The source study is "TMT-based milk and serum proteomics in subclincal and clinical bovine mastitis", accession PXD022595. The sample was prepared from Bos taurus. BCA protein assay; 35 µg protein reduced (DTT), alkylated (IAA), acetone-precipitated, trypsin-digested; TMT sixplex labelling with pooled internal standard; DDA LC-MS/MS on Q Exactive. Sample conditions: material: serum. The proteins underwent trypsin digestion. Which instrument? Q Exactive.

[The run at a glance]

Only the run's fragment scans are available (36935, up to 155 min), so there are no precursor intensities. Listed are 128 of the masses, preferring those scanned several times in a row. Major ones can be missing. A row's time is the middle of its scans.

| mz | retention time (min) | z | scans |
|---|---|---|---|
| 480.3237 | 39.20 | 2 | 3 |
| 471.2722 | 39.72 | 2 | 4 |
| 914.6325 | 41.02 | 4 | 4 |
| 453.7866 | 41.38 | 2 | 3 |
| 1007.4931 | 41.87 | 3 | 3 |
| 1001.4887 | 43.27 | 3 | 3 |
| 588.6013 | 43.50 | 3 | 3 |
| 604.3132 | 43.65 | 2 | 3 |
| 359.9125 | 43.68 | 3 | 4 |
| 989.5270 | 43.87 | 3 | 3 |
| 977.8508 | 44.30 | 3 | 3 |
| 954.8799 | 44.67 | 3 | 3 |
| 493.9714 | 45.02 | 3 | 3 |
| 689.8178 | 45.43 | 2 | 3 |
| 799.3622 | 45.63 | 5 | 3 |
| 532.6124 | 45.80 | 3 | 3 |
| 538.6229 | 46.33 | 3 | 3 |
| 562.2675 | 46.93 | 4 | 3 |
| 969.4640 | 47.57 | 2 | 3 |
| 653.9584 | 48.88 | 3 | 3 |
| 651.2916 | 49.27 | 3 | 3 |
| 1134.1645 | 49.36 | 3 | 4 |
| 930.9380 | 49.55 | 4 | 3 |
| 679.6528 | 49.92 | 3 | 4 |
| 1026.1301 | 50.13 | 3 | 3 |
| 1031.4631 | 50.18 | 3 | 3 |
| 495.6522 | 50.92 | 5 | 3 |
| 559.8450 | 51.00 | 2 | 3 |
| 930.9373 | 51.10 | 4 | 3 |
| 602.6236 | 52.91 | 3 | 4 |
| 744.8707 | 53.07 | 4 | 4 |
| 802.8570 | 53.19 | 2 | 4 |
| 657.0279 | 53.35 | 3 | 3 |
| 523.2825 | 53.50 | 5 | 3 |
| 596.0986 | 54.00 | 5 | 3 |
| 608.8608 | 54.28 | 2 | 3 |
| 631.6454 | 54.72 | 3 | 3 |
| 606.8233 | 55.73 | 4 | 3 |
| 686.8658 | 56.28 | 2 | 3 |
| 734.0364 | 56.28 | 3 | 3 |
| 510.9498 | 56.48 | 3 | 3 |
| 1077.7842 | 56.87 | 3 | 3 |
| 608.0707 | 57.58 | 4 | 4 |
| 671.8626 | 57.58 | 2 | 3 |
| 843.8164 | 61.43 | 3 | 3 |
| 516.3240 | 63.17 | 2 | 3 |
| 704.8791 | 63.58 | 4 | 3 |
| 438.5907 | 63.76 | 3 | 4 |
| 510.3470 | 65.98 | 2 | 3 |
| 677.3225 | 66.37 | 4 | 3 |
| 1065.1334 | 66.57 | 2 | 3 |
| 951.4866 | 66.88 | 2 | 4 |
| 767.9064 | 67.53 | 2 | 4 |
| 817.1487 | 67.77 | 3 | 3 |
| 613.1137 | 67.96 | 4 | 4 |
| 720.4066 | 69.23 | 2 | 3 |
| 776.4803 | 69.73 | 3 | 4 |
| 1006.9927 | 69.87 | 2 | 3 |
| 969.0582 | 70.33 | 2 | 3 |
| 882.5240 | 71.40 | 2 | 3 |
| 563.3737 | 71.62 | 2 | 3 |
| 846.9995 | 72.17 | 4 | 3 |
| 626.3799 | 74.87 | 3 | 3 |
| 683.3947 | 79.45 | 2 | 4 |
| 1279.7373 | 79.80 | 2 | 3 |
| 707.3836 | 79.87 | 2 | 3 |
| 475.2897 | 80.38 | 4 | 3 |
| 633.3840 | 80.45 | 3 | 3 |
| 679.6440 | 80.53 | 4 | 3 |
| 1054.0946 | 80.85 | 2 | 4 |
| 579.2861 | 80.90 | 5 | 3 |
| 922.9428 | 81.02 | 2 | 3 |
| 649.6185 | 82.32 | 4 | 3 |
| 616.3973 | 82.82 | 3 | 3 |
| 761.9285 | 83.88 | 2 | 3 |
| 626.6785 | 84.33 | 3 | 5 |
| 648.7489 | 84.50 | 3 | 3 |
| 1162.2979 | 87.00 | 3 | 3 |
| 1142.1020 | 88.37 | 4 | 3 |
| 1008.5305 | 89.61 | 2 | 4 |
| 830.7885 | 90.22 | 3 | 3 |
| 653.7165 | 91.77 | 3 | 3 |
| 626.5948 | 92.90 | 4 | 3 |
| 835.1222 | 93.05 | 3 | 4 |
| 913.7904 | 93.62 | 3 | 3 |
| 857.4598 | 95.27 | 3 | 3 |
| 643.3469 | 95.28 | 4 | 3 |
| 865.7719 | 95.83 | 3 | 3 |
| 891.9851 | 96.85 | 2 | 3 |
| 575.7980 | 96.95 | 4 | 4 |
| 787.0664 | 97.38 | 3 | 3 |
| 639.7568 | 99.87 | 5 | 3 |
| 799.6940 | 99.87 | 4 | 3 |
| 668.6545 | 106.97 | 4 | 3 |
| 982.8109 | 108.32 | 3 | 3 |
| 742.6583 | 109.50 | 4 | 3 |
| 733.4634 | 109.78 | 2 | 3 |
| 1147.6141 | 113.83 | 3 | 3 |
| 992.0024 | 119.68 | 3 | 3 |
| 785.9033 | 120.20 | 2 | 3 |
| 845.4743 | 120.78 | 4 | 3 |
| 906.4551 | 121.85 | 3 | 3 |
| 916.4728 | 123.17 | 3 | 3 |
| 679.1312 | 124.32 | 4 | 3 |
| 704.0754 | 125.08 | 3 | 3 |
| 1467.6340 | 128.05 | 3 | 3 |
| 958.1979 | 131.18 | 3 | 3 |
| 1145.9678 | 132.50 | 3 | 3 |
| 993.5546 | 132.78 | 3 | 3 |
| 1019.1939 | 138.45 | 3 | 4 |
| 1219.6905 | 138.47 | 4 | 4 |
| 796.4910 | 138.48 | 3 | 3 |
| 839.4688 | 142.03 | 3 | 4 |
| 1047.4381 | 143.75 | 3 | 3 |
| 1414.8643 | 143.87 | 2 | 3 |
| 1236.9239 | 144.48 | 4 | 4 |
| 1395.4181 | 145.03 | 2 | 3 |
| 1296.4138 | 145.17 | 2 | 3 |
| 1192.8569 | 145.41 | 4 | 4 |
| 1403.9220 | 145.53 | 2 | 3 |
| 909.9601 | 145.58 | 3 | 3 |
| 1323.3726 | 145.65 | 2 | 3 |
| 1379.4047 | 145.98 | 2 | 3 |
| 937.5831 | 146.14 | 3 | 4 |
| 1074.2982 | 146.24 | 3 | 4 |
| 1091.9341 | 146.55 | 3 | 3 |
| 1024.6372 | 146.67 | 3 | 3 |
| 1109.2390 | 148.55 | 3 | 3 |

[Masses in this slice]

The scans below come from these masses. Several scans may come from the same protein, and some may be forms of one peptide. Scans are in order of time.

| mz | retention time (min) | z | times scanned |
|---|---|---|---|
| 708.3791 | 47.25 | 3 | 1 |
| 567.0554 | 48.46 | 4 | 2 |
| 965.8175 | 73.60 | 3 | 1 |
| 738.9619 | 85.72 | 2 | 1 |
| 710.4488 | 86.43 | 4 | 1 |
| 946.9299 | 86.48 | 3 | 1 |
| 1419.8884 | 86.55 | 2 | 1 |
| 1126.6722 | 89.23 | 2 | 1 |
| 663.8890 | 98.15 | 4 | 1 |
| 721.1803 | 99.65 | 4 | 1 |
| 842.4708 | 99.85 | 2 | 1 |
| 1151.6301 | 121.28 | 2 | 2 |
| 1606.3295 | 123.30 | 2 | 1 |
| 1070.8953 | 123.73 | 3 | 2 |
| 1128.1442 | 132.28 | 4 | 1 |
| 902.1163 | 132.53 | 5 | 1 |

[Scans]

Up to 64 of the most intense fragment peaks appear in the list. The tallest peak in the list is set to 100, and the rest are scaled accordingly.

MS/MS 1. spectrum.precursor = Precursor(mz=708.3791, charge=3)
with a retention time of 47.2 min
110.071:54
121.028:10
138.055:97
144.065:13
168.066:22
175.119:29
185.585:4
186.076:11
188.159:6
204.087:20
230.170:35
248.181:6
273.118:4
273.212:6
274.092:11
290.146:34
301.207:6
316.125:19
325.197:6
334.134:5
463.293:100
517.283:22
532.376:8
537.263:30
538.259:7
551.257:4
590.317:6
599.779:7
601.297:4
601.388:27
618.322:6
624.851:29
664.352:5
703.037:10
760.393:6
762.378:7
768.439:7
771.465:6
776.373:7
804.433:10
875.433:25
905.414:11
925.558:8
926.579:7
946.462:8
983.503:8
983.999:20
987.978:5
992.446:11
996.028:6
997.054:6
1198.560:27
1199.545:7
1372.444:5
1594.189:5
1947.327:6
First choice: [TMT6plex]-ATDTAADAHDPARPGAK[TMT6plex] - 99%
Protein: Alpha-2-macroglobulin (A2M, Q7SIH1)
Peak assignments:
m/z 110.071: imm H
m/z 230.170: tag ion
m/z 273.212: a1
m/z 301.207: b1
m/z 325.197: internal PAR
m/z 463.293: y7^2+
m/z 517.283: b3
m/z 599.779: b10^2+
m/z 601.388: y4
m/z 618.322: b4
m/z 624.851: y10^2+
m/z 760.393: b6
m/z 875.433: b7
m/z 946.462: b8
m/z 1198.560: b10

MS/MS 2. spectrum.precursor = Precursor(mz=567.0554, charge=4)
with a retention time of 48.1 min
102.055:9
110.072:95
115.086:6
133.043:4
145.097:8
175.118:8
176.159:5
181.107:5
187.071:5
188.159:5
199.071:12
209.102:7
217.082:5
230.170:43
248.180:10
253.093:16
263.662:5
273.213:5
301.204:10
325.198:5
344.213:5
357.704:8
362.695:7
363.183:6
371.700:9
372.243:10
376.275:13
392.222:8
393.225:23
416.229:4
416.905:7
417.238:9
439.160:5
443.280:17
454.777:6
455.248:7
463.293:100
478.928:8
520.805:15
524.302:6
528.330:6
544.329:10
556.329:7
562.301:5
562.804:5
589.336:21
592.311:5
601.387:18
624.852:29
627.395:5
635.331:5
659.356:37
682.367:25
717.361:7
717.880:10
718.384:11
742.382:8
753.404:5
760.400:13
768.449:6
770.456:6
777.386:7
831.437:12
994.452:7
Relative to scan 1, the neutral mass is about 142.08 Da heavier. Shared peaks include scan 1's b1, y4, y7^2+ and y10^2+. Moved by the same mass: that scan's b3 to 659.356 (b5 here), b4 to 760.400 (b6 here).
First choice: [TMT6plex]-AAATDTAADAHDPARPGAK[TMT6plex] - 99%
Protein: Alpha-2-macroglobulin (A2M, Q7SIH1)
Peak assignments:
m/z 110.072: imm H
m/z 181.107: internal AH-28
m/z 187.071: internal AD
m/z 199.071: internal TD-18
m/z 209.102: internal AH
m/z 217.082: internal TD
m/z 230.170: tag ion
m/z 253.093: internal HD
m/z 273.213: a1
m/z 301.204: b1
m/z 325.198: internal PAR
m/z 372.243: b2
m/z 376.275: y1
m/z 393.225: y9^3+
m/z 416.905: y10^3+
m/z 417.238: y10^3+ isotope
m/z 443.280: b3
m/z 454.777: y7-17^2+
m/z 455.248: y11^3+
m/z 463.293: y7^2+
m/z 478.928: y12^3+
m/z 520.805: y8^2+
m/z 544.329: b4
m/z 562.804: prec-17^4+
m/z 589.336: y9^2+
m/z 601.387: y4
m/z 624.852: y10^2+
m/z 659.356: b5
m/z 682.367: y11^2+
m/z 717.880: y12^2+
m/z 718.384: y12^2+ isotope
m/z 753.404: y13^2+
m/z 760.400: b6
m/z 831.437: b7

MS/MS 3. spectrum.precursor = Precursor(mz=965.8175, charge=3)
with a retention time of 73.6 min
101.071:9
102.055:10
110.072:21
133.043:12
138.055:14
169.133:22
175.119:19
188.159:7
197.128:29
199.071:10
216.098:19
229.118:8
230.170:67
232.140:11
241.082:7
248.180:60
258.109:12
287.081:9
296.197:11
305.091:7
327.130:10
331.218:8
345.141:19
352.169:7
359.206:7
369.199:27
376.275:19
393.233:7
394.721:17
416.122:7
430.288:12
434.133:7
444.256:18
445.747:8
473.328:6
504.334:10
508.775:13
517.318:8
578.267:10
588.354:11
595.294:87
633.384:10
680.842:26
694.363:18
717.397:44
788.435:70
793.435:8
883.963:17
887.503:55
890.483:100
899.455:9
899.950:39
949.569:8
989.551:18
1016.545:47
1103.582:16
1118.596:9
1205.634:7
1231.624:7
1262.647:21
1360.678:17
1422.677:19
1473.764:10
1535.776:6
First choice: [TMT6plex]-TVSAEAVESQELC[Carbamidomethyl]GSEVPVVPEHGR - 99%
Protein: Alpha-2-macroglobulin (A2M, Q7SIH1)
Peak assignments:
m/z 101.071: imm Q
m/z 102.055: imm E
m/z 110.072: imm H
m/z 133.043: imm C(cam)
m/z 169.133: internal VP-28
m/z 175.119: y1
m/z 197.128: internal VP
m/z 216.098: internal SQ
m/z 229.118: internal VE
m/z 230.170: tag ion
m/z 232.140: y2
m/z 258.109: internal QE
m/z 287.081: internal C[Carbamidomethyl]GS-18
m/z 296.197: internal VPV
m/z 305.091: internal C[Carbamidomethyl]GS
m/z 327.130: internal ESQ-18
m/z 331.218: b1
m/z 345.141: internal ESQ
m/z 352.169: y3-17
m/z 369.199: y3
m/z 430.288: b2
m/z 434.133: internal C[Carbamidomethyl]GSE
m/z 445.747: y8^2+
m/z 517.318: b3
m/z 578.267: y5-17
m/z 588.354: b4
m/z 595.294: y5
m/z 694.363: y6
m/z 717.397: b5
m/z 788.435: b6
m/z 793.435: y7
m/z 887.503: b7
m/z 890.483: y8
m/z 989.551: y9
m/z 1016.545: b8
m/z 1103.582: b9
m/z 1118.596: y10
m/z 1205.634: y11
m/z 1262.647: y12
m/z 1360.678: b11
m/z 1422.677: y13
m/z 1473.764: b12
m/z 1535.776: y14

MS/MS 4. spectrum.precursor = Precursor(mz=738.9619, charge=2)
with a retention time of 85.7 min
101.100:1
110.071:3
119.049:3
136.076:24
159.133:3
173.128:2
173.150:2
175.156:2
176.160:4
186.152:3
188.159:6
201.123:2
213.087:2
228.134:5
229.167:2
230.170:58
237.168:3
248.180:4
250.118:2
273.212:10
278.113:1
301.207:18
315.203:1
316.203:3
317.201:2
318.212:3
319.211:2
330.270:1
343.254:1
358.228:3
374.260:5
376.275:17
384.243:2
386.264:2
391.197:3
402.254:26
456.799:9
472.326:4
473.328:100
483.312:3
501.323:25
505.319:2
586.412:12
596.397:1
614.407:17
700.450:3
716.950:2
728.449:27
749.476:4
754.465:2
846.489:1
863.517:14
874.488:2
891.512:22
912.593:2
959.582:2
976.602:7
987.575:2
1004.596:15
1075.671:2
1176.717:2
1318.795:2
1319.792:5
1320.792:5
First choice: [TMT6plex]-ATVLNYLPK[TMT6plex] - 99%
Protein: Alpha-2-macroglobulin (A2M, Q7SIH1)
Peak assignments:
m/z 136.076: imm Y
m/z 173.128: internal TV-28
m/z 201.123: internal TV
m/z 228.134: internal LN
m/z 230.170: tag ion
m/z 250.118: internal NY-28
m/z 273.212: a1
m/z 278.113: internal NY
m/z 301.207: b1
m/z 374.260: a2
m/z 376.275: y1
m/z 384.243: b2-18
m/z 391.197: internal LNY
m/z 402.254: b2
m/z 473.328: y2
m/z 483.312: b3-18
m/z 501.323: b3
m/z 586.412: y3
m/z 596.397: b4-18
m/z 614.407: b4
m/z 700.450: a5
m/z 728.449: b5
m/z 749.476: y4
m/z 846.489: y5-17
m/z 863.517: y5
m/z 874.488: b6-17
m/z 891.512: b6
m/z 959.582: y6-17
m/z 976.602: y6
m/z 987.575: b7-17
m/z 1004.596: b7
m/z 1075.671: y7
m/z 1176.717: y8

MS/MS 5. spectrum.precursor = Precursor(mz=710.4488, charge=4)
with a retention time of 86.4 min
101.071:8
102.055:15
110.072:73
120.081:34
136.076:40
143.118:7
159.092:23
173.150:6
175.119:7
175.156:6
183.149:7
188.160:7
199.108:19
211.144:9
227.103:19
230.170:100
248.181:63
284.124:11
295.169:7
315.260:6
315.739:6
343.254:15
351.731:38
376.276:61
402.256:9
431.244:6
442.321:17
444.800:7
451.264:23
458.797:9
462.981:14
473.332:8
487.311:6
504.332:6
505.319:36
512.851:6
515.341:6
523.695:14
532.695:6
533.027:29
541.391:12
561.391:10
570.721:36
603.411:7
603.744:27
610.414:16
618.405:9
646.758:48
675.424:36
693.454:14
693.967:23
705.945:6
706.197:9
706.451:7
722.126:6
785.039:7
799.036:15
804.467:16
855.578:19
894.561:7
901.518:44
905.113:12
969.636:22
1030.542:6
First choice: [TMT6plex]-K[TMT6plex]DTIIK[TMT6plex]PLLVEPEGLEK[TMT6plex] - 99%
Protein: Alpha-2-macroglobulin (A2M, Q7SIH1)
Peak assignments:
m/z 102.055: imm E
m/z 183.149: internal PL-28
m/z 199.108: internal EP-28
m/z 211.144: internal PL
m/z 227.103: internal EP
m/z 230.170: tag ion
m/z 284.124: internal PEG
m/z 351.731: b2^2+
m/z 376.276: y1
m/z 402.256: b3^2+
m/z 451.264: y6^2+
m/z 458.797: b4^2+
m/z 462.981: b6^3+
m/z 487.311: y2-18
m/z 505.319: y2
m/z 515.341: b5^2+
m/z 533.027: b8^3+
m/z 570.721: b9^3+
m/z 603.744: b10^3+
m/z 618.405: y3
m/z 646.758: b11^3+
m/z 675.424: y4
m/z 693.967: b6^2+
m/z 705.945: prec-18^4+
m/z 706.197: prec-17^4+
m/z 706.451: prec-17^4+ isotope
m/z 722.126: b13^3+
m/z 799.036: b8^2+
m/z 804.467: y5
m/z 855.578: b9^2+
m/z 901.518: y6
m/z 905.113: b10^2+
m/z 969.636: b11^2+

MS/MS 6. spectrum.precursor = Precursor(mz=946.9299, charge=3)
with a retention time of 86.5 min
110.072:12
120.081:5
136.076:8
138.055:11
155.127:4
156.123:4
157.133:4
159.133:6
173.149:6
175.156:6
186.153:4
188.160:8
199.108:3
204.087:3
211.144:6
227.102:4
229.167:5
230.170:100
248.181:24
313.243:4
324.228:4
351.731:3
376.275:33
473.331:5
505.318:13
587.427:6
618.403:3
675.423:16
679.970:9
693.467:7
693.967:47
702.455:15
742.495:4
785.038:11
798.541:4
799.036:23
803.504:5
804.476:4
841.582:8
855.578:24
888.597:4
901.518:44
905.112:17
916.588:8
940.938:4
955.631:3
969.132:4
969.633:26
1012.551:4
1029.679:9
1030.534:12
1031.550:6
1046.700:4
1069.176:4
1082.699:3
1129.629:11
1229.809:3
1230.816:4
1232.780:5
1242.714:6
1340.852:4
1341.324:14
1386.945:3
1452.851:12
Same neutral mass as scan 5, in a different charge state and at about the same time. The peaks in common include that scan's b9^2+, b10^2+, b11^2+, y1, y2, y3, y4 and y6.
First choice: [TMT6plex]-K[TMT6plex]DTIIK[TMT6plex]PLLVEPEGLEK[TMT6plex] - 99%
Protein: Alpha-2-macroglobulin (A2M, Q7SIH1)
Peak assignments:
m/z 199.108: internal EP-28
m/z 211.144: internal PL
m/z 227.102: internal EP
m/z 230.170: tag ion
m/z 324.228: internal PLL
m/z 351.731: b2^2+
m/z 376.275: y1
m/z 505.318: y2
m/z 587.427: b1
m/z 618.403: y3
m/z 675.423: y4
m/z 693.967: b6^2+
m/z 702.455: b2
m/z 742.495: b7^2+
m/z 799.036: b8^2+
m/z 803.504: b3
m/z 855.578: b9^2+
m/z 888.597: a4
m/z 901.518: y6
m/z 905.112: b10^2+
m/z 916.588: b4
m/z 969.633: b11^2+
m/z 1012.551: y7-18
m/z 1029.679: b5
m/z 1129.629: y8
m/z 1242.714: y9
m/z 1452.851: y11

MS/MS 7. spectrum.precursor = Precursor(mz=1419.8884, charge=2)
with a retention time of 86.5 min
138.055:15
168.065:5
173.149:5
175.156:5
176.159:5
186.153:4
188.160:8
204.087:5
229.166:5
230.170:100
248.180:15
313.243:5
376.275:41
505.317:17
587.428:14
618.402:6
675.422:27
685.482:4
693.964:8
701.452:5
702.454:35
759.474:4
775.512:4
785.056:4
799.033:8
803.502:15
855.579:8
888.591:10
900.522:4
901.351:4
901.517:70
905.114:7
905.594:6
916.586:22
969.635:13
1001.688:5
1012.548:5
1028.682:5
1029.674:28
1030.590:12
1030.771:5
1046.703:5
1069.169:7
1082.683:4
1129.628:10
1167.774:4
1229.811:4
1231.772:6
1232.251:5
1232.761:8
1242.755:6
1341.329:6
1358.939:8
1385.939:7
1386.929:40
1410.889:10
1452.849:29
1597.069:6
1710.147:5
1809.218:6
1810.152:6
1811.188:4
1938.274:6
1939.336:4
Same neutral mass as scan 5, in a different charge state and at about the same time. The peaks in common include scan 5's b9^2+, b10^2+, b11^2+, y1, y2, y3, y4 and y6.
First choice: [TMT6plex]-K[TMT6plex]DTIIK[TMT6plex]PLLVEPEGLEK[TMT6plex] - 99%
Protein: Alpha-2-macroglobulin (A2M, Q7SIH1)
Peak assignments:
m/z 230.170: tag ion
m/z 376.275: y1
m/z 505.317: y2
m/z 587.428: b1
m/z 618.402: y3
m/z 675.422: y4
m/z 685.482: internal TIIK[TMT6plex]
m/z 702.454: b2
m/z 775.512: a3
m/z 799.033: b8^2+
m/z 803.502: b3
m/z 855.579: b9^2+
m/z 888.591: a4
m/z 901.517: y6
m/z 905.114: b10^2+
m/z 916.586: b4
m/z 969.635: b11^2+
m/z 1012.548: y7-18
m/z 1029.674: b5
m/z 1069.169: y15^2+
m/z 1082.683: b13^2+
m/z 1129.628: y8
m/z 1232.251: b16^2+
m/z 1232.761: b16^2+ isotope
m/z 1358.939: a6
m/z 1386.929: b6
m/z 1410.889: prec-18^2+
m/z 1452.849: y11
m/z 1597.069: b8
m/z 1710.147: b9
m/z 1809.218: b10
m/z 1938.274: b11

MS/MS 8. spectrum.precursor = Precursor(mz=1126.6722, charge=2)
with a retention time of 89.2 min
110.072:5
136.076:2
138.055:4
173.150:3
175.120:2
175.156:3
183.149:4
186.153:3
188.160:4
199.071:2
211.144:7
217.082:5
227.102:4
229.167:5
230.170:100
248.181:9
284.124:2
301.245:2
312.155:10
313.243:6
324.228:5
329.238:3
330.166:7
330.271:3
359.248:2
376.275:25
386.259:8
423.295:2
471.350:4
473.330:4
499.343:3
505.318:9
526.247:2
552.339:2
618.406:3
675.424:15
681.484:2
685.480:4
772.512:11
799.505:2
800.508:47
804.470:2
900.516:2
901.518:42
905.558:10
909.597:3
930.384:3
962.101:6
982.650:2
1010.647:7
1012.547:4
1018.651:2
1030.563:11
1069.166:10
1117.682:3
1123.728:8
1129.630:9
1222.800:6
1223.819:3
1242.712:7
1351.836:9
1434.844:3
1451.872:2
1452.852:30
Compared with scan 7, the neutral mass is about 586.43 Da lighter. The peaks in common include that scan's y1, y2, y3, y4, y6, y8, y11 and y15^2+. Moved by the same mass: scan 7's b6 to 800.508 (b5 here), b8 to 1010.647 (b7 here), b9 to 1123.728 (b8 here), b10 to 1222.800 (b9 here), b11 to 1351.836 (b10 here).
First choice: DTIIK[TMT6plex]PLLVEPEGLEK[TMT6plex] - 90%
Protein: Alpha-2-macroglobulin (A2M, Q7SIH1)
Peak assignments:
m/z 183.149: internal PL-28
m/z 199.071: b2-18
m/z 211.144: internal PL
m/z 217.082: b2
m/z 227.102: internal EP
m/z 230.170: tag ion
m/z 284.124: internal PEG
m/z 312.155: b3-18
m/z 324.228: internal PLL
m/z 330.166: b3
m/z 359.248: y1-17
m/z 376.275: y1
m/z 423.295: internal PLLV
m/z 471.350: internal IK[TMT6plex]
m/z 505.318: y2
m/z 526.247: internal PEGLE
m/z 552.339: internal PLLVE
m/z 618.406: y3
m/z 675.424: y4
m/z 681.484: internal IIK[TMT6plex]P
m/z 685.480: internal TIIK[TMT6plex]
m/z 772.512: a5
m/z 800.508: b5
m/z 804.470: y5
m/z 901.518: y6
m/z 905.558: y12^2+
m/z 962.101: y13^2+
m/z 982.650: a7
m/z 1010.647: b7
m/z 1012.547: y7-18
m/z 1018.651: y14^2+
m/z 1030.563: y7
m/z 1069.166: y15^2+
m/z 1117.682: prec-18^2+
m/z 1123.728: b8
m/z 1129.630: y8
m/z 1222.800: b9
m/z 1242.712: y9
m/z 1351.836: b10
m/z 1434.844: y11-18
m/z 1452.852: y11

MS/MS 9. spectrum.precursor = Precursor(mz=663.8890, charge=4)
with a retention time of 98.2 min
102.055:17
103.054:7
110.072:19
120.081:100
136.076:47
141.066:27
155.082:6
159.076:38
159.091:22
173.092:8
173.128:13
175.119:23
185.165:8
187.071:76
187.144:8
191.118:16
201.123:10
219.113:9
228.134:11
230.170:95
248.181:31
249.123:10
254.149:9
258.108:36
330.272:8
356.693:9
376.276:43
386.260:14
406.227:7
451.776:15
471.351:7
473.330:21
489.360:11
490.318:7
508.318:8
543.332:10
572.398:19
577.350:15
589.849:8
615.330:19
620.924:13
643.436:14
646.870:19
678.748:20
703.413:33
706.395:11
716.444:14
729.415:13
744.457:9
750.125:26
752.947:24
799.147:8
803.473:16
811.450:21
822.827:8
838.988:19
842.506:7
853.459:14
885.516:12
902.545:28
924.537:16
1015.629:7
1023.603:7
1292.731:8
First choice: GEAFTLK[TMT6plex]ATVLNYLPK[TMT6plex]C[Carbamidomethyl]IR - 99%
Protein: Alpha-2-macroglobulin (A2M, Q7SIH1)
Peak assignments:
m/z 102.055: imm E
m/z 120.081: imm F
m/z 136.076: imm Y
m/z 155.082: internal AT-18
m/z 159.076: a2
m/z 173.092: internal AT
m/z 173.128: internal TV-28
m/z 175.119: y1
m/z 187.071: b2
m/z 191.118: internal AF-28
m/z 201.123: internal TV
m/z 219.113: internal AF
m/z 228.134: internal LN
m/z 230.170: tag ion
m/z 249.123: internal FT
m/z 258.108: b3
m/z 451.776: y5^2+
m/z 471.351: internal LK[TMT6plex]
m/z 508.318: y6^2+
m/z 572.398: internal TLK[TMT6plex]
m/z 589.849: y7^2+
m/z 643.436: internal TLK[TMT6plex]A
m/z 646.870: y8^2+
m/z 678.748: y13^3+
m/z 703.413: y9^2+
m/z 716.444: y14^3+
m/z 729.415: b12-17^2+
m/z 750.125: y15^3+
m/z 752.947: y10^2+
m/z 799.147: y16^3+
m/z 803.473: y11^2+
m/z 822.827: y17^3+
m/z 838.988: y12^2+
m/z 885.516: y5-17
m/z 902.545: y5
m/z 1015.629: y6
m/z 1292.731: y8

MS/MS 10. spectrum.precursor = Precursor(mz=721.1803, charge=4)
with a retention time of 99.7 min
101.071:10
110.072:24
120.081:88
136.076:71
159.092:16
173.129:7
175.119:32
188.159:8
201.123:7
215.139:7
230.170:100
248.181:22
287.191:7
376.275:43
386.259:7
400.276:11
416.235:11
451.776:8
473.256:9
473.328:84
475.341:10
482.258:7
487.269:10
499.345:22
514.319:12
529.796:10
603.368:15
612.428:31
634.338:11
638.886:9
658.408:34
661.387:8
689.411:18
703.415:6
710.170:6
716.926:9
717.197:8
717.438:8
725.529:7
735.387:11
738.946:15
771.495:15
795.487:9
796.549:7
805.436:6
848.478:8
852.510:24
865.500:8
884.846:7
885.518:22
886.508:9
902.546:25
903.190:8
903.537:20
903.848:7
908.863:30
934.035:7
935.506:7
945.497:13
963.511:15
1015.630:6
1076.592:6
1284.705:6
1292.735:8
Against scan 9, the neutral mass is about 229.17 Da heavier. Recurring here: scan 9's y1, y5, y5^2+, y6, y8 and y9^2+. Shifted by that mass: scan 9's b2 to 416.235, b3 to 487.269.
First choice: [TMT6plex]-GEAFTLK[TMT6plex]ATVLNYLPK[TMT6plex]C[Carbamidomethyl]IR - 99%
Protein: Alpha-2-macroglobulin (A2M, Q7SIH1)
Peak assignments:
m/z 120.081: imm F
m/z 136.076: imm Y
m/z 175.119: y1
m/z 230.170: tag ion
m/z 287.191: b1
m/z 416.235: b2
m/z 451.776: y5^2+
m/z 487.269: b3
m/z 603.368: b7^2+
m/z 634.338: b4
m/z 638.886: b8^2+
m/z 689.411: b9^2+
m/z 703.415: y9^2+
m/z 716.926: prec-17^4+
m/z 735.387: b5
m/z 738.946: b10^2+
m/z 795.487: b11^2+
m/z 848.478: b6
m/z 852.510: b12^2+
m/z 865.500: b17^3+
m/z 885.518: y5-17
m/z 902.546: y5
m/z 903.190: b18^3+
m/z 934.035: b13^2+
m/z 1015.630: y6
m/z 1292.735: y8

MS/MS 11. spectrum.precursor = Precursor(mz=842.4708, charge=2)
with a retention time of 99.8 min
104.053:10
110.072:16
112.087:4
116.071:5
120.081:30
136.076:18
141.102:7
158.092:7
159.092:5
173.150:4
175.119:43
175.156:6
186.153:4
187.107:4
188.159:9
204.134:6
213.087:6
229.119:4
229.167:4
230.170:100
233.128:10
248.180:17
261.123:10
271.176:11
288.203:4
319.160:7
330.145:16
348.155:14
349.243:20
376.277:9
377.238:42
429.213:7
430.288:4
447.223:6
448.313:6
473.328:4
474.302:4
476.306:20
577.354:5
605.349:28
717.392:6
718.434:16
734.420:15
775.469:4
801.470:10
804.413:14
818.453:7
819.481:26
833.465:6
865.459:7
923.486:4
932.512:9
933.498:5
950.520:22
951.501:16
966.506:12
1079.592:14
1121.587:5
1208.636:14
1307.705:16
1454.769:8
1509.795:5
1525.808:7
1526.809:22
First choice: [TMT6plex]-FVELTMPYSVIR - 99%
Protein: Alpha-2-macroglobulin (A2M, Q7SIH1)
Peak assignments:
m/z 104.053: imm M
m/z 112.087: imm R-17
m/z 120.081: imm F
m/z 136.076: imm Y
m/z 158.092: y1-17
m/z 175.119: y1
m/z 187.107: internal SV
m/z 229.119: internal VE
m/z 230.170: tag ion
m/z 233.128: internal PY-28
m/z 261.123: internal PY
m/z 271.176: y2-17
m/z 288.203: y2
m/z 330.145: internal PYS-18
m/z 348.155: internal PYS
m/z 349.243: a1
m/z 377.238: b1
m/z 447.223: internal PYSV
m/z 448.313: a2
m/z 474.302: y4
m/z 476.306: b2
m/z 577.354: a3
m/z 605.349: b3
m/z 717.392: y6-17
m/z 718.434: b4
m/z 734.420: y6
m/z 801.470: b5-18
m/z 819.481: b5
m/z 833.465: prec-18^2+
m/z 865.459: y7
m/z 932.512: b6-18
m/z 950.520: b6
m/z 966.506: y8
m/z 1079.592: y9
m/z 1208.636: y10
m/z 1307.705: y11

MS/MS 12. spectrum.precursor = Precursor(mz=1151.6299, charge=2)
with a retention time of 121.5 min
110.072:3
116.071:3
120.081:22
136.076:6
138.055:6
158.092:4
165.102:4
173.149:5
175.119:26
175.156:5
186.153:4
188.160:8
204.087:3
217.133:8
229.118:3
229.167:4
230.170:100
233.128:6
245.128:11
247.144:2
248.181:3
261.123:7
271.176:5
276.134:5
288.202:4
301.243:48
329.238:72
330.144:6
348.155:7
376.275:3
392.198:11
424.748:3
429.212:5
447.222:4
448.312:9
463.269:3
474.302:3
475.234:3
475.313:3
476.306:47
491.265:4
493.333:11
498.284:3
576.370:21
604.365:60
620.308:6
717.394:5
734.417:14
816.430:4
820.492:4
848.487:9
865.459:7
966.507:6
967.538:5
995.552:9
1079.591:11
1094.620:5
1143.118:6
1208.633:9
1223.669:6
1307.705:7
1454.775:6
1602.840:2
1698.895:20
Relative to scan 11, this peptide measures about 618.32 Da heavier. Recurring here: scan 11's y2, y4, y6, y7, y8, y9, y10 and y11. Shifted by that mass: that scan's b1 to 995.552 (b6 here), b2 to 1094.620 (b7 here), b3 to 1223.669 (b8 here).
First choice: [TMT6plex]-VFQPFFVELTMPYSVIR - 99%
Protein: Alpha-2-macroglobulin (A2M, Q7SIH1)
Peak assignments:
m/z 120.081: imm F
m/z 136.076: imm Y
m/z 158.092: y1-17
m/z 175.119: y1
m/z 217.133: internal PF-28
m/z 229.118: internal VE
m/z 230.170: tag ion
m/z 233.128: internal PY-28
m/z 245.128: internal PF
m/z 247.144: internal FV
m/z 261.123: internal PY
m/z 271.176: y2-17
m/z 276.134: internal FQ
m/z 288.202: y2
m/z 301.243: a1
m/z 329.238: b1
m/z 330.144: internal PYS-18
m/z 348.155: internal PYS
m/z 392.198: internal PFF
m/z 447.222: internal PYSV
m/z 448.312: a2
m/z 474.302: y4
m/z 476.306: b2
m/z 491.265: internal PFFV
m/z 576.370: a3
m/z 604.365: b3
m/z 620.308: internal PFFVE
m/z 717.394: y6-17
m/z 734.417: y6
m/z 820.492: a5
m/z 848.487: b5
m/z 865.459: y7
m/z 966.507: y8
m/z 995.552: b6
m/z 1079.591: y9
m/z 1094.620: b7
m/z 1143.118: prec-17^2+
m/z 1208.633: y10
m/z 1223.669: b8
m/z 1307.705: y11
m/z 1454.775: y12
m/z 1698.895: y14

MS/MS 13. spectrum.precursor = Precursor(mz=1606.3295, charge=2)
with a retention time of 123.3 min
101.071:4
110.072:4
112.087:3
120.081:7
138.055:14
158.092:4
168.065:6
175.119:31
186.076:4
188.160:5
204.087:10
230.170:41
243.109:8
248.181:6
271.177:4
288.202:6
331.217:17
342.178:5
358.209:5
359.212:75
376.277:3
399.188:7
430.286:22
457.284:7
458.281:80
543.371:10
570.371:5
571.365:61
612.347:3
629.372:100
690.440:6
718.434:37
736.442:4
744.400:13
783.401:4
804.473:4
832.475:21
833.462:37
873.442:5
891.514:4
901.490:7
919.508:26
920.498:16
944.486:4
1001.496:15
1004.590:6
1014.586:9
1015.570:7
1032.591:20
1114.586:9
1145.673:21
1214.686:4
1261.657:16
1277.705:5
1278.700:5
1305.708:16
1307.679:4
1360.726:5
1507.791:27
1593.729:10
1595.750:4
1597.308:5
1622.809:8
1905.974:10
First choice: [TMT6plex]-EVIFNSLLC[Carbamidomethyl]PSVDFVFLGAEDGGQVLR with an M+1 precursor - 85%
Protein: Alpha-2-macroglobulin (A2M, Q7SIH1)
Peak assignments:
m/z 101.071: imm Q
m/z 112.087: imm R-17
m/z 120.081: imm F
m/z 158.092: y1-17
m/z 175.119: y1
m/z 230.170: tag ion
m/z 243.109: internal GGQ
m/z 271.177: y2-17
m/z 288.202: y2
m/z 331.217: a1
m/z 342.178: internal GGQV
m/z 359.212: b1
m/z 399.188: internal PSVD
m/z 430.286: a2
m/z 458.281: b2
m/z 543.371: a3
m/z 571.365: b3
m/z 612.347: y6-17
m/z 629.372: y6
m/z 690.440: a4
m/z 718.434: b4
m/z 744.400: y7
m/z 832.475: b5
m/z 873.442: y8
m/z 891.514: a6
m/z 901.490: b6-18
m/z 919.508: b6
m/z 944.486: y9
m/z 1001.496: y10
m/z 1004.590: a7
m/z 1014.586: b7-18
m/z 1015.570: b7-17
m/z 1032.591: b7
m/z 1114.586: y11
m/z 1145.673: b8
m/z 1261.657: y12
m/z 1277.705: a9
m/z 1278.700: a9 isotope
m/z 1305.708: b9
m/z 1360.726: y13
m/z 1507.791: y14
m/z 1622.809: y15
m/z 1905.974: y18

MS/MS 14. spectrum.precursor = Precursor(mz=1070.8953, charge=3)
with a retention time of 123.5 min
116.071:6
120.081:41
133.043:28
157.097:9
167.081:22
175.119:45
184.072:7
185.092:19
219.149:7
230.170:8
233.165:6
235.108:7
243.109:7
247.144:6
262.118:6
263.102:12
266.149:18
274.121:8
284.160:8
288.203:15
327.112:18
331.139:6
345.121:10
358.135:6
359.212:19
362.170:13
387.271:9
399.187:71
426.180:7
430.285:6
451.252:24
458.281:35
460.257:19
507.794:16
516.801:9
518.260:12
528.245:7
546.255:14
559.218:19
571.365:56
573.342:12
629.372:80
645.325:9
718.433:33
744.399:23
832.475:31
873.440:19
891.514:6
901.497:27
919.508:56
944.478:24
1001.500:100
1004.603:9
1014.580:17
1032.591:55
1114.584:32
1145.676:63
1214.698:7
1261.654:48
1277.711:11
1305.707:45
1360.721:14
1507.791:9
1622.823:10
First choice: [TMT6plex]-EVIFNSLLC[Carbamidomethyl]PSVDFVFLGAEDGGQVLR - 99%
Protein: Alpha-2-macroglobulin (A2M, Q7SIH1)
Peak assignments:
m/z 120.081: imm F
m/z 133.043: imm C(cam)
m/z 157.097: internal PS-28
m/z 167.081: internal PS-18
m/z 175.119: y1
m/z 185.092: internal PS
m/z 219.149: internal FV-28
m/z 230.170: tag ion
m/z 235.108: internal DF-28
m/z 243.109: internal GGQ
m/z 247.144: internal FV
m/z 262.118: internal FN
m/z 263.102: internal DF
m/z 266.149: internal PSV-18
m/z 274.121: internal LC[Carbamidomethyl]
m/z 284.160: internal PSV
m/z 288.203: y2
m/z 327.112: internal C[Carbamidomethyl]PS-18
m/z 345.121: internal C[Carbamidomethyl]PS
m/z 358.135: internal DGGQ
m/z 359.212: b1
m/z 362.170: internal VDF
m/z 387.271: y3
m/z 399.187: internal PSVD
m/z 430.285: a2
m/z 458.281: b2
m/z 546.255: internal PSVDF
m/z 571.365: b3
m/z 629.372: y6
m/z 645.325: internal PSVDFV
m/z 718.433: b4
m/z 744.399: y7
m/z 832.475: b5
m/z 873.440: y8
m/z 891.514: a6
m/z 901.497: b6-18
m/z 919.508: b6
m/z 944.478: y9
m/z 1001.500: y10
m/z 1004.603: a7
m/z 1014.580: b7-18
m/z 1032.591: b7
m/z 1114.584: y11
m/z 1145.676: b8
m/z 1261.654: y12
m/z 1277.711: a9
m/z 1305.707: b9
m/z 1360.721: y13
m/z 1507.791: y14
m/z 1622.823: y15

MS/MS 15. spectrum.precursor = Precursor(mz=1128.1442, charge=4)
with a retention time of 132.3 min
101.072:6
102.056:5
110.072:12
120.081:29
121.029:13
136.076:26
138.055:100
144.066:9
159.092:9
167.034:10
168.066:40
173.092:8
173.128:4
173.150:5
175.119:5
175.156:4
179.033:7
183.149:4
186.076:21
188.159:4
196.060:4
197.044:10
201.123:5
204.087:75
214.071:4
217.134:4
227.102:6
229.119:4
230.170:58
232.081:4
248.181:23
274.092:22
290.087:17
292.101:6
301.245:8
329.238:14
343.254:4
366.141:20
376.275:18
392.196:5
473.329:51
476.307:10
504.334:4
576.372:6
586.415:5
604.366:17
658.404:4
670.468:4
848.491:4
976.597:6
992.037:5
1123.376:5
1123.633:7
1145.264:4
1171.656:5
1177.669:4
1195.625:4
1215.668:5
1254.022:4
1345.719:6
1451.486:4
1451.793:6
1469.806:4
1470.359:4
First choice: [TMT6plex]-VFQPFFVELTMPYSVIRGEAFTLK[TMT6plex]ATVLNYLPK[TMT6plex] with an M+3 precursor - 85%
Protein: Alpha-2-macroglobulin (A2M, Q7SIH1)
Peak assignments:
m/z 101.072: imm Q
m/z 102.056: imm E
m/z 120.081: imm F
m/z 136.076: imm Y
m/z 230.170: tag ion
m/z 301.245: a1
m/z 329.238: b1
m/z 376.275: y1
m/z 392.196: internal PFF
m/z 473.329: y2
m/z 476.307: b2
m/z 576.372: a3
m/z 586.415: y3
m/z 604.366: b3
m/z 848.491: b5
m/z 976.597: y6
m/z 1177.669: b27^3+
m/z 1451.793: b23^2+

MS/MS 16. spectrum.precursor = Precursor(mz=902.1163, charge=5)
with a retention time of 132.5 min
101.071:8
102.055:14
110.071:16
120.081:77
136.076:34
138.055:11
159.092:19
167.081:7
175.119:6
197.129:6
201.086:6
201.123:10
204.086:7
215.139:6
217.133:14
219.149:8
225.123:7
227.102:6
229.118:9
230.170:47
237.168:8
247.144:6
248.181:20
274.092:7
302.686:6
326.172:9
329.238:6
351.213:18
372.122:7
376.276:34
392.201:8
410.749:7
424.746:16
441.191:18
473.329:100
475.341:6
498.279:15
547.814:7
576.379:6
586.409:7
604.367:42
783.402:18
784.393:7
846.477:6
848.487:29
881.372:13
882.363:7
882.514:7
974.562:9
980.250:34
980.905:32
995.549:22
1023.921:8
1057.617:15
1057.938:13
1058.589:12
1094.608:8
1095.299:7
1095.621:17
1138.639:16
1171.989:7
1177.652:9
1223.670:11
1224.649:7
Compared with scan 12, the neutral mass is about 2204.30 Da heavier. Recurring here: that scan's b1, b3, b5, b6, b7 and b8.
First choice: [TMT6plex]-VFQPFFVELTMPYSVIRGEAFTLK[TMT6plex]ATVLNYLPK[TMT6plex] - 90%
Protein: Alpha-2-macroglobulin (A2M, Q7SIH1)
Peak assignments:
m/z 101.071: imm Q
m/z 102.055: imm E
m/z 120.081: imm F
m/z 136.076: imm Y
m/z 197.129: internal LT-18
m/z 201.086: internal EA
m/z 201.123: internal TV
m/z 215.139: internal LT
m/z 219.149: internal FV-28
m/z 229.118: internal VE
m/z 230.170: tag ion
m/z 237.168: y2^2+
m/z 247.144: internal FV
m/z 329.238: b1
m/z 376.276: y1
m/z 473.329: y2
m/z 576.379: a3
m/z 586.409: y3
m/z 604.367: b3
m/z 848.487: b5
m/z 980.250: y22^3+
m/z 995.549: b6
m/z 1023.921: y23^3+
m/z 1057.617: y24^3+
m/z 1094.608: b7
m/z 1095.299: y25^3+
m/z 1177.652: b27^3+
m/z 1223.670: b8

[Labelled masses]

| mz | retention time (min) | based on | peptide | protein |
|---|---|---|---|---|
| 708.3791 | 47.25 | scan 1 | [TMT6plex]-ATDTAADAHDPARPGAK[TMT6plex] | A2M |
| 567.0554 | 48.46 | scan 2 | [TMT6plex]-AAATDTAADAHDPARPGAK[TMT6plex] | A2M |
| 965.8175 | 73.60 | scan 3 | [TMT6plex]-TVSAEAVESQELC[Carbamidomethyl]GSEVPVVPEHGR | A2M |
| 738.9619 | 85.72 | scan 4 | [TMT6plex]-ATVLNYLPK[TMT6plex] | A2M |
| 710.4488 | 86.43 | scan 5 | [TMT6plex]-K[TMT6plex]DTIIK[TMT6plex]PLLVEPEGLEK[TMT6plex] | A2M |
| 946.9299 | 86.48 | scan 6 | [TMT6plex]-K[TMT6plex]DTIIK[TMT6plex]PLLVEPEGLEK[TMT6plex] | A2M |
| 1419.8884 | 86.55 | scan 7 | [TMT6plex]-K[TMT6plex]DTIIK[TMT6plex]PLLVEPEGLEK[TMT6plex] | A2M |
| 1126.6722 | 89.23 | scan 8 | DTIIK[TMT6plex]PLLVEPEGLEK[TMT6plex] | A2M |
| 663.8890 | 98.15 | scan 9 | GEAFTLK[TMT6plex]ATVLNYLPK[TMT6plex]C[Carbamidomethyl]IR | A2M |
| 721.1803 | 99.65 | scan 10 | [TMT6plex]-GEAFTLK[TMT6plex]ATVLNYLPK[TMT6plex]C[Carbamidomethyl]IR | A2M |
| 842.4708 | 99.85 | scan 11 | [TMT6plex]-FVELTMPYSVIR | A2M |
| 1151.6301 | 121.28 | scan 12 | [TMT6plex]-VFQPFFVELTMPYSVIR | A2M |
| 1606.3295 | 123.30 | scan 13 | [TMT6plex]-EVIFNSLLC[Carbamidomethyl]PSVDFVFLGAEDGGQVLR with an M+1 precursor | A2M |
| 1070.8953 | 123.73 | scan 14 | [TMT6plex]-EVIFNSLLC[Carbamidomethyl]PSVDFVFLGAEDGGQVLR | A2M |
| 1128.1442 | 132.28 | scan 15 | [TMT6plex]-VFQPFFVELTMPYSVIRGEAFTLK[TMT6plex]ATVLNYLPK[TMT6plex] with an M+3 precursor | A2M |
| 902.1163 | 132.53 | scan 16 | [TMT6plex]-VFQPFFVELTMPYSVIRGEAFTLK[TMT6plex]ATVLNYLPK[TMT6plex] | A2M |

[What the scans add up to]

- Scans 1, 2, 3, 4, 5, 6, 7, 8, 9, 10, 11, 12, 13, 14, 15 and 16: 11 peptides of Alpha-2-macroglobulin (A2M, Q7SIH1). These scans cover residues 790-825, 872-940 and 945-963 of its 1510 residues.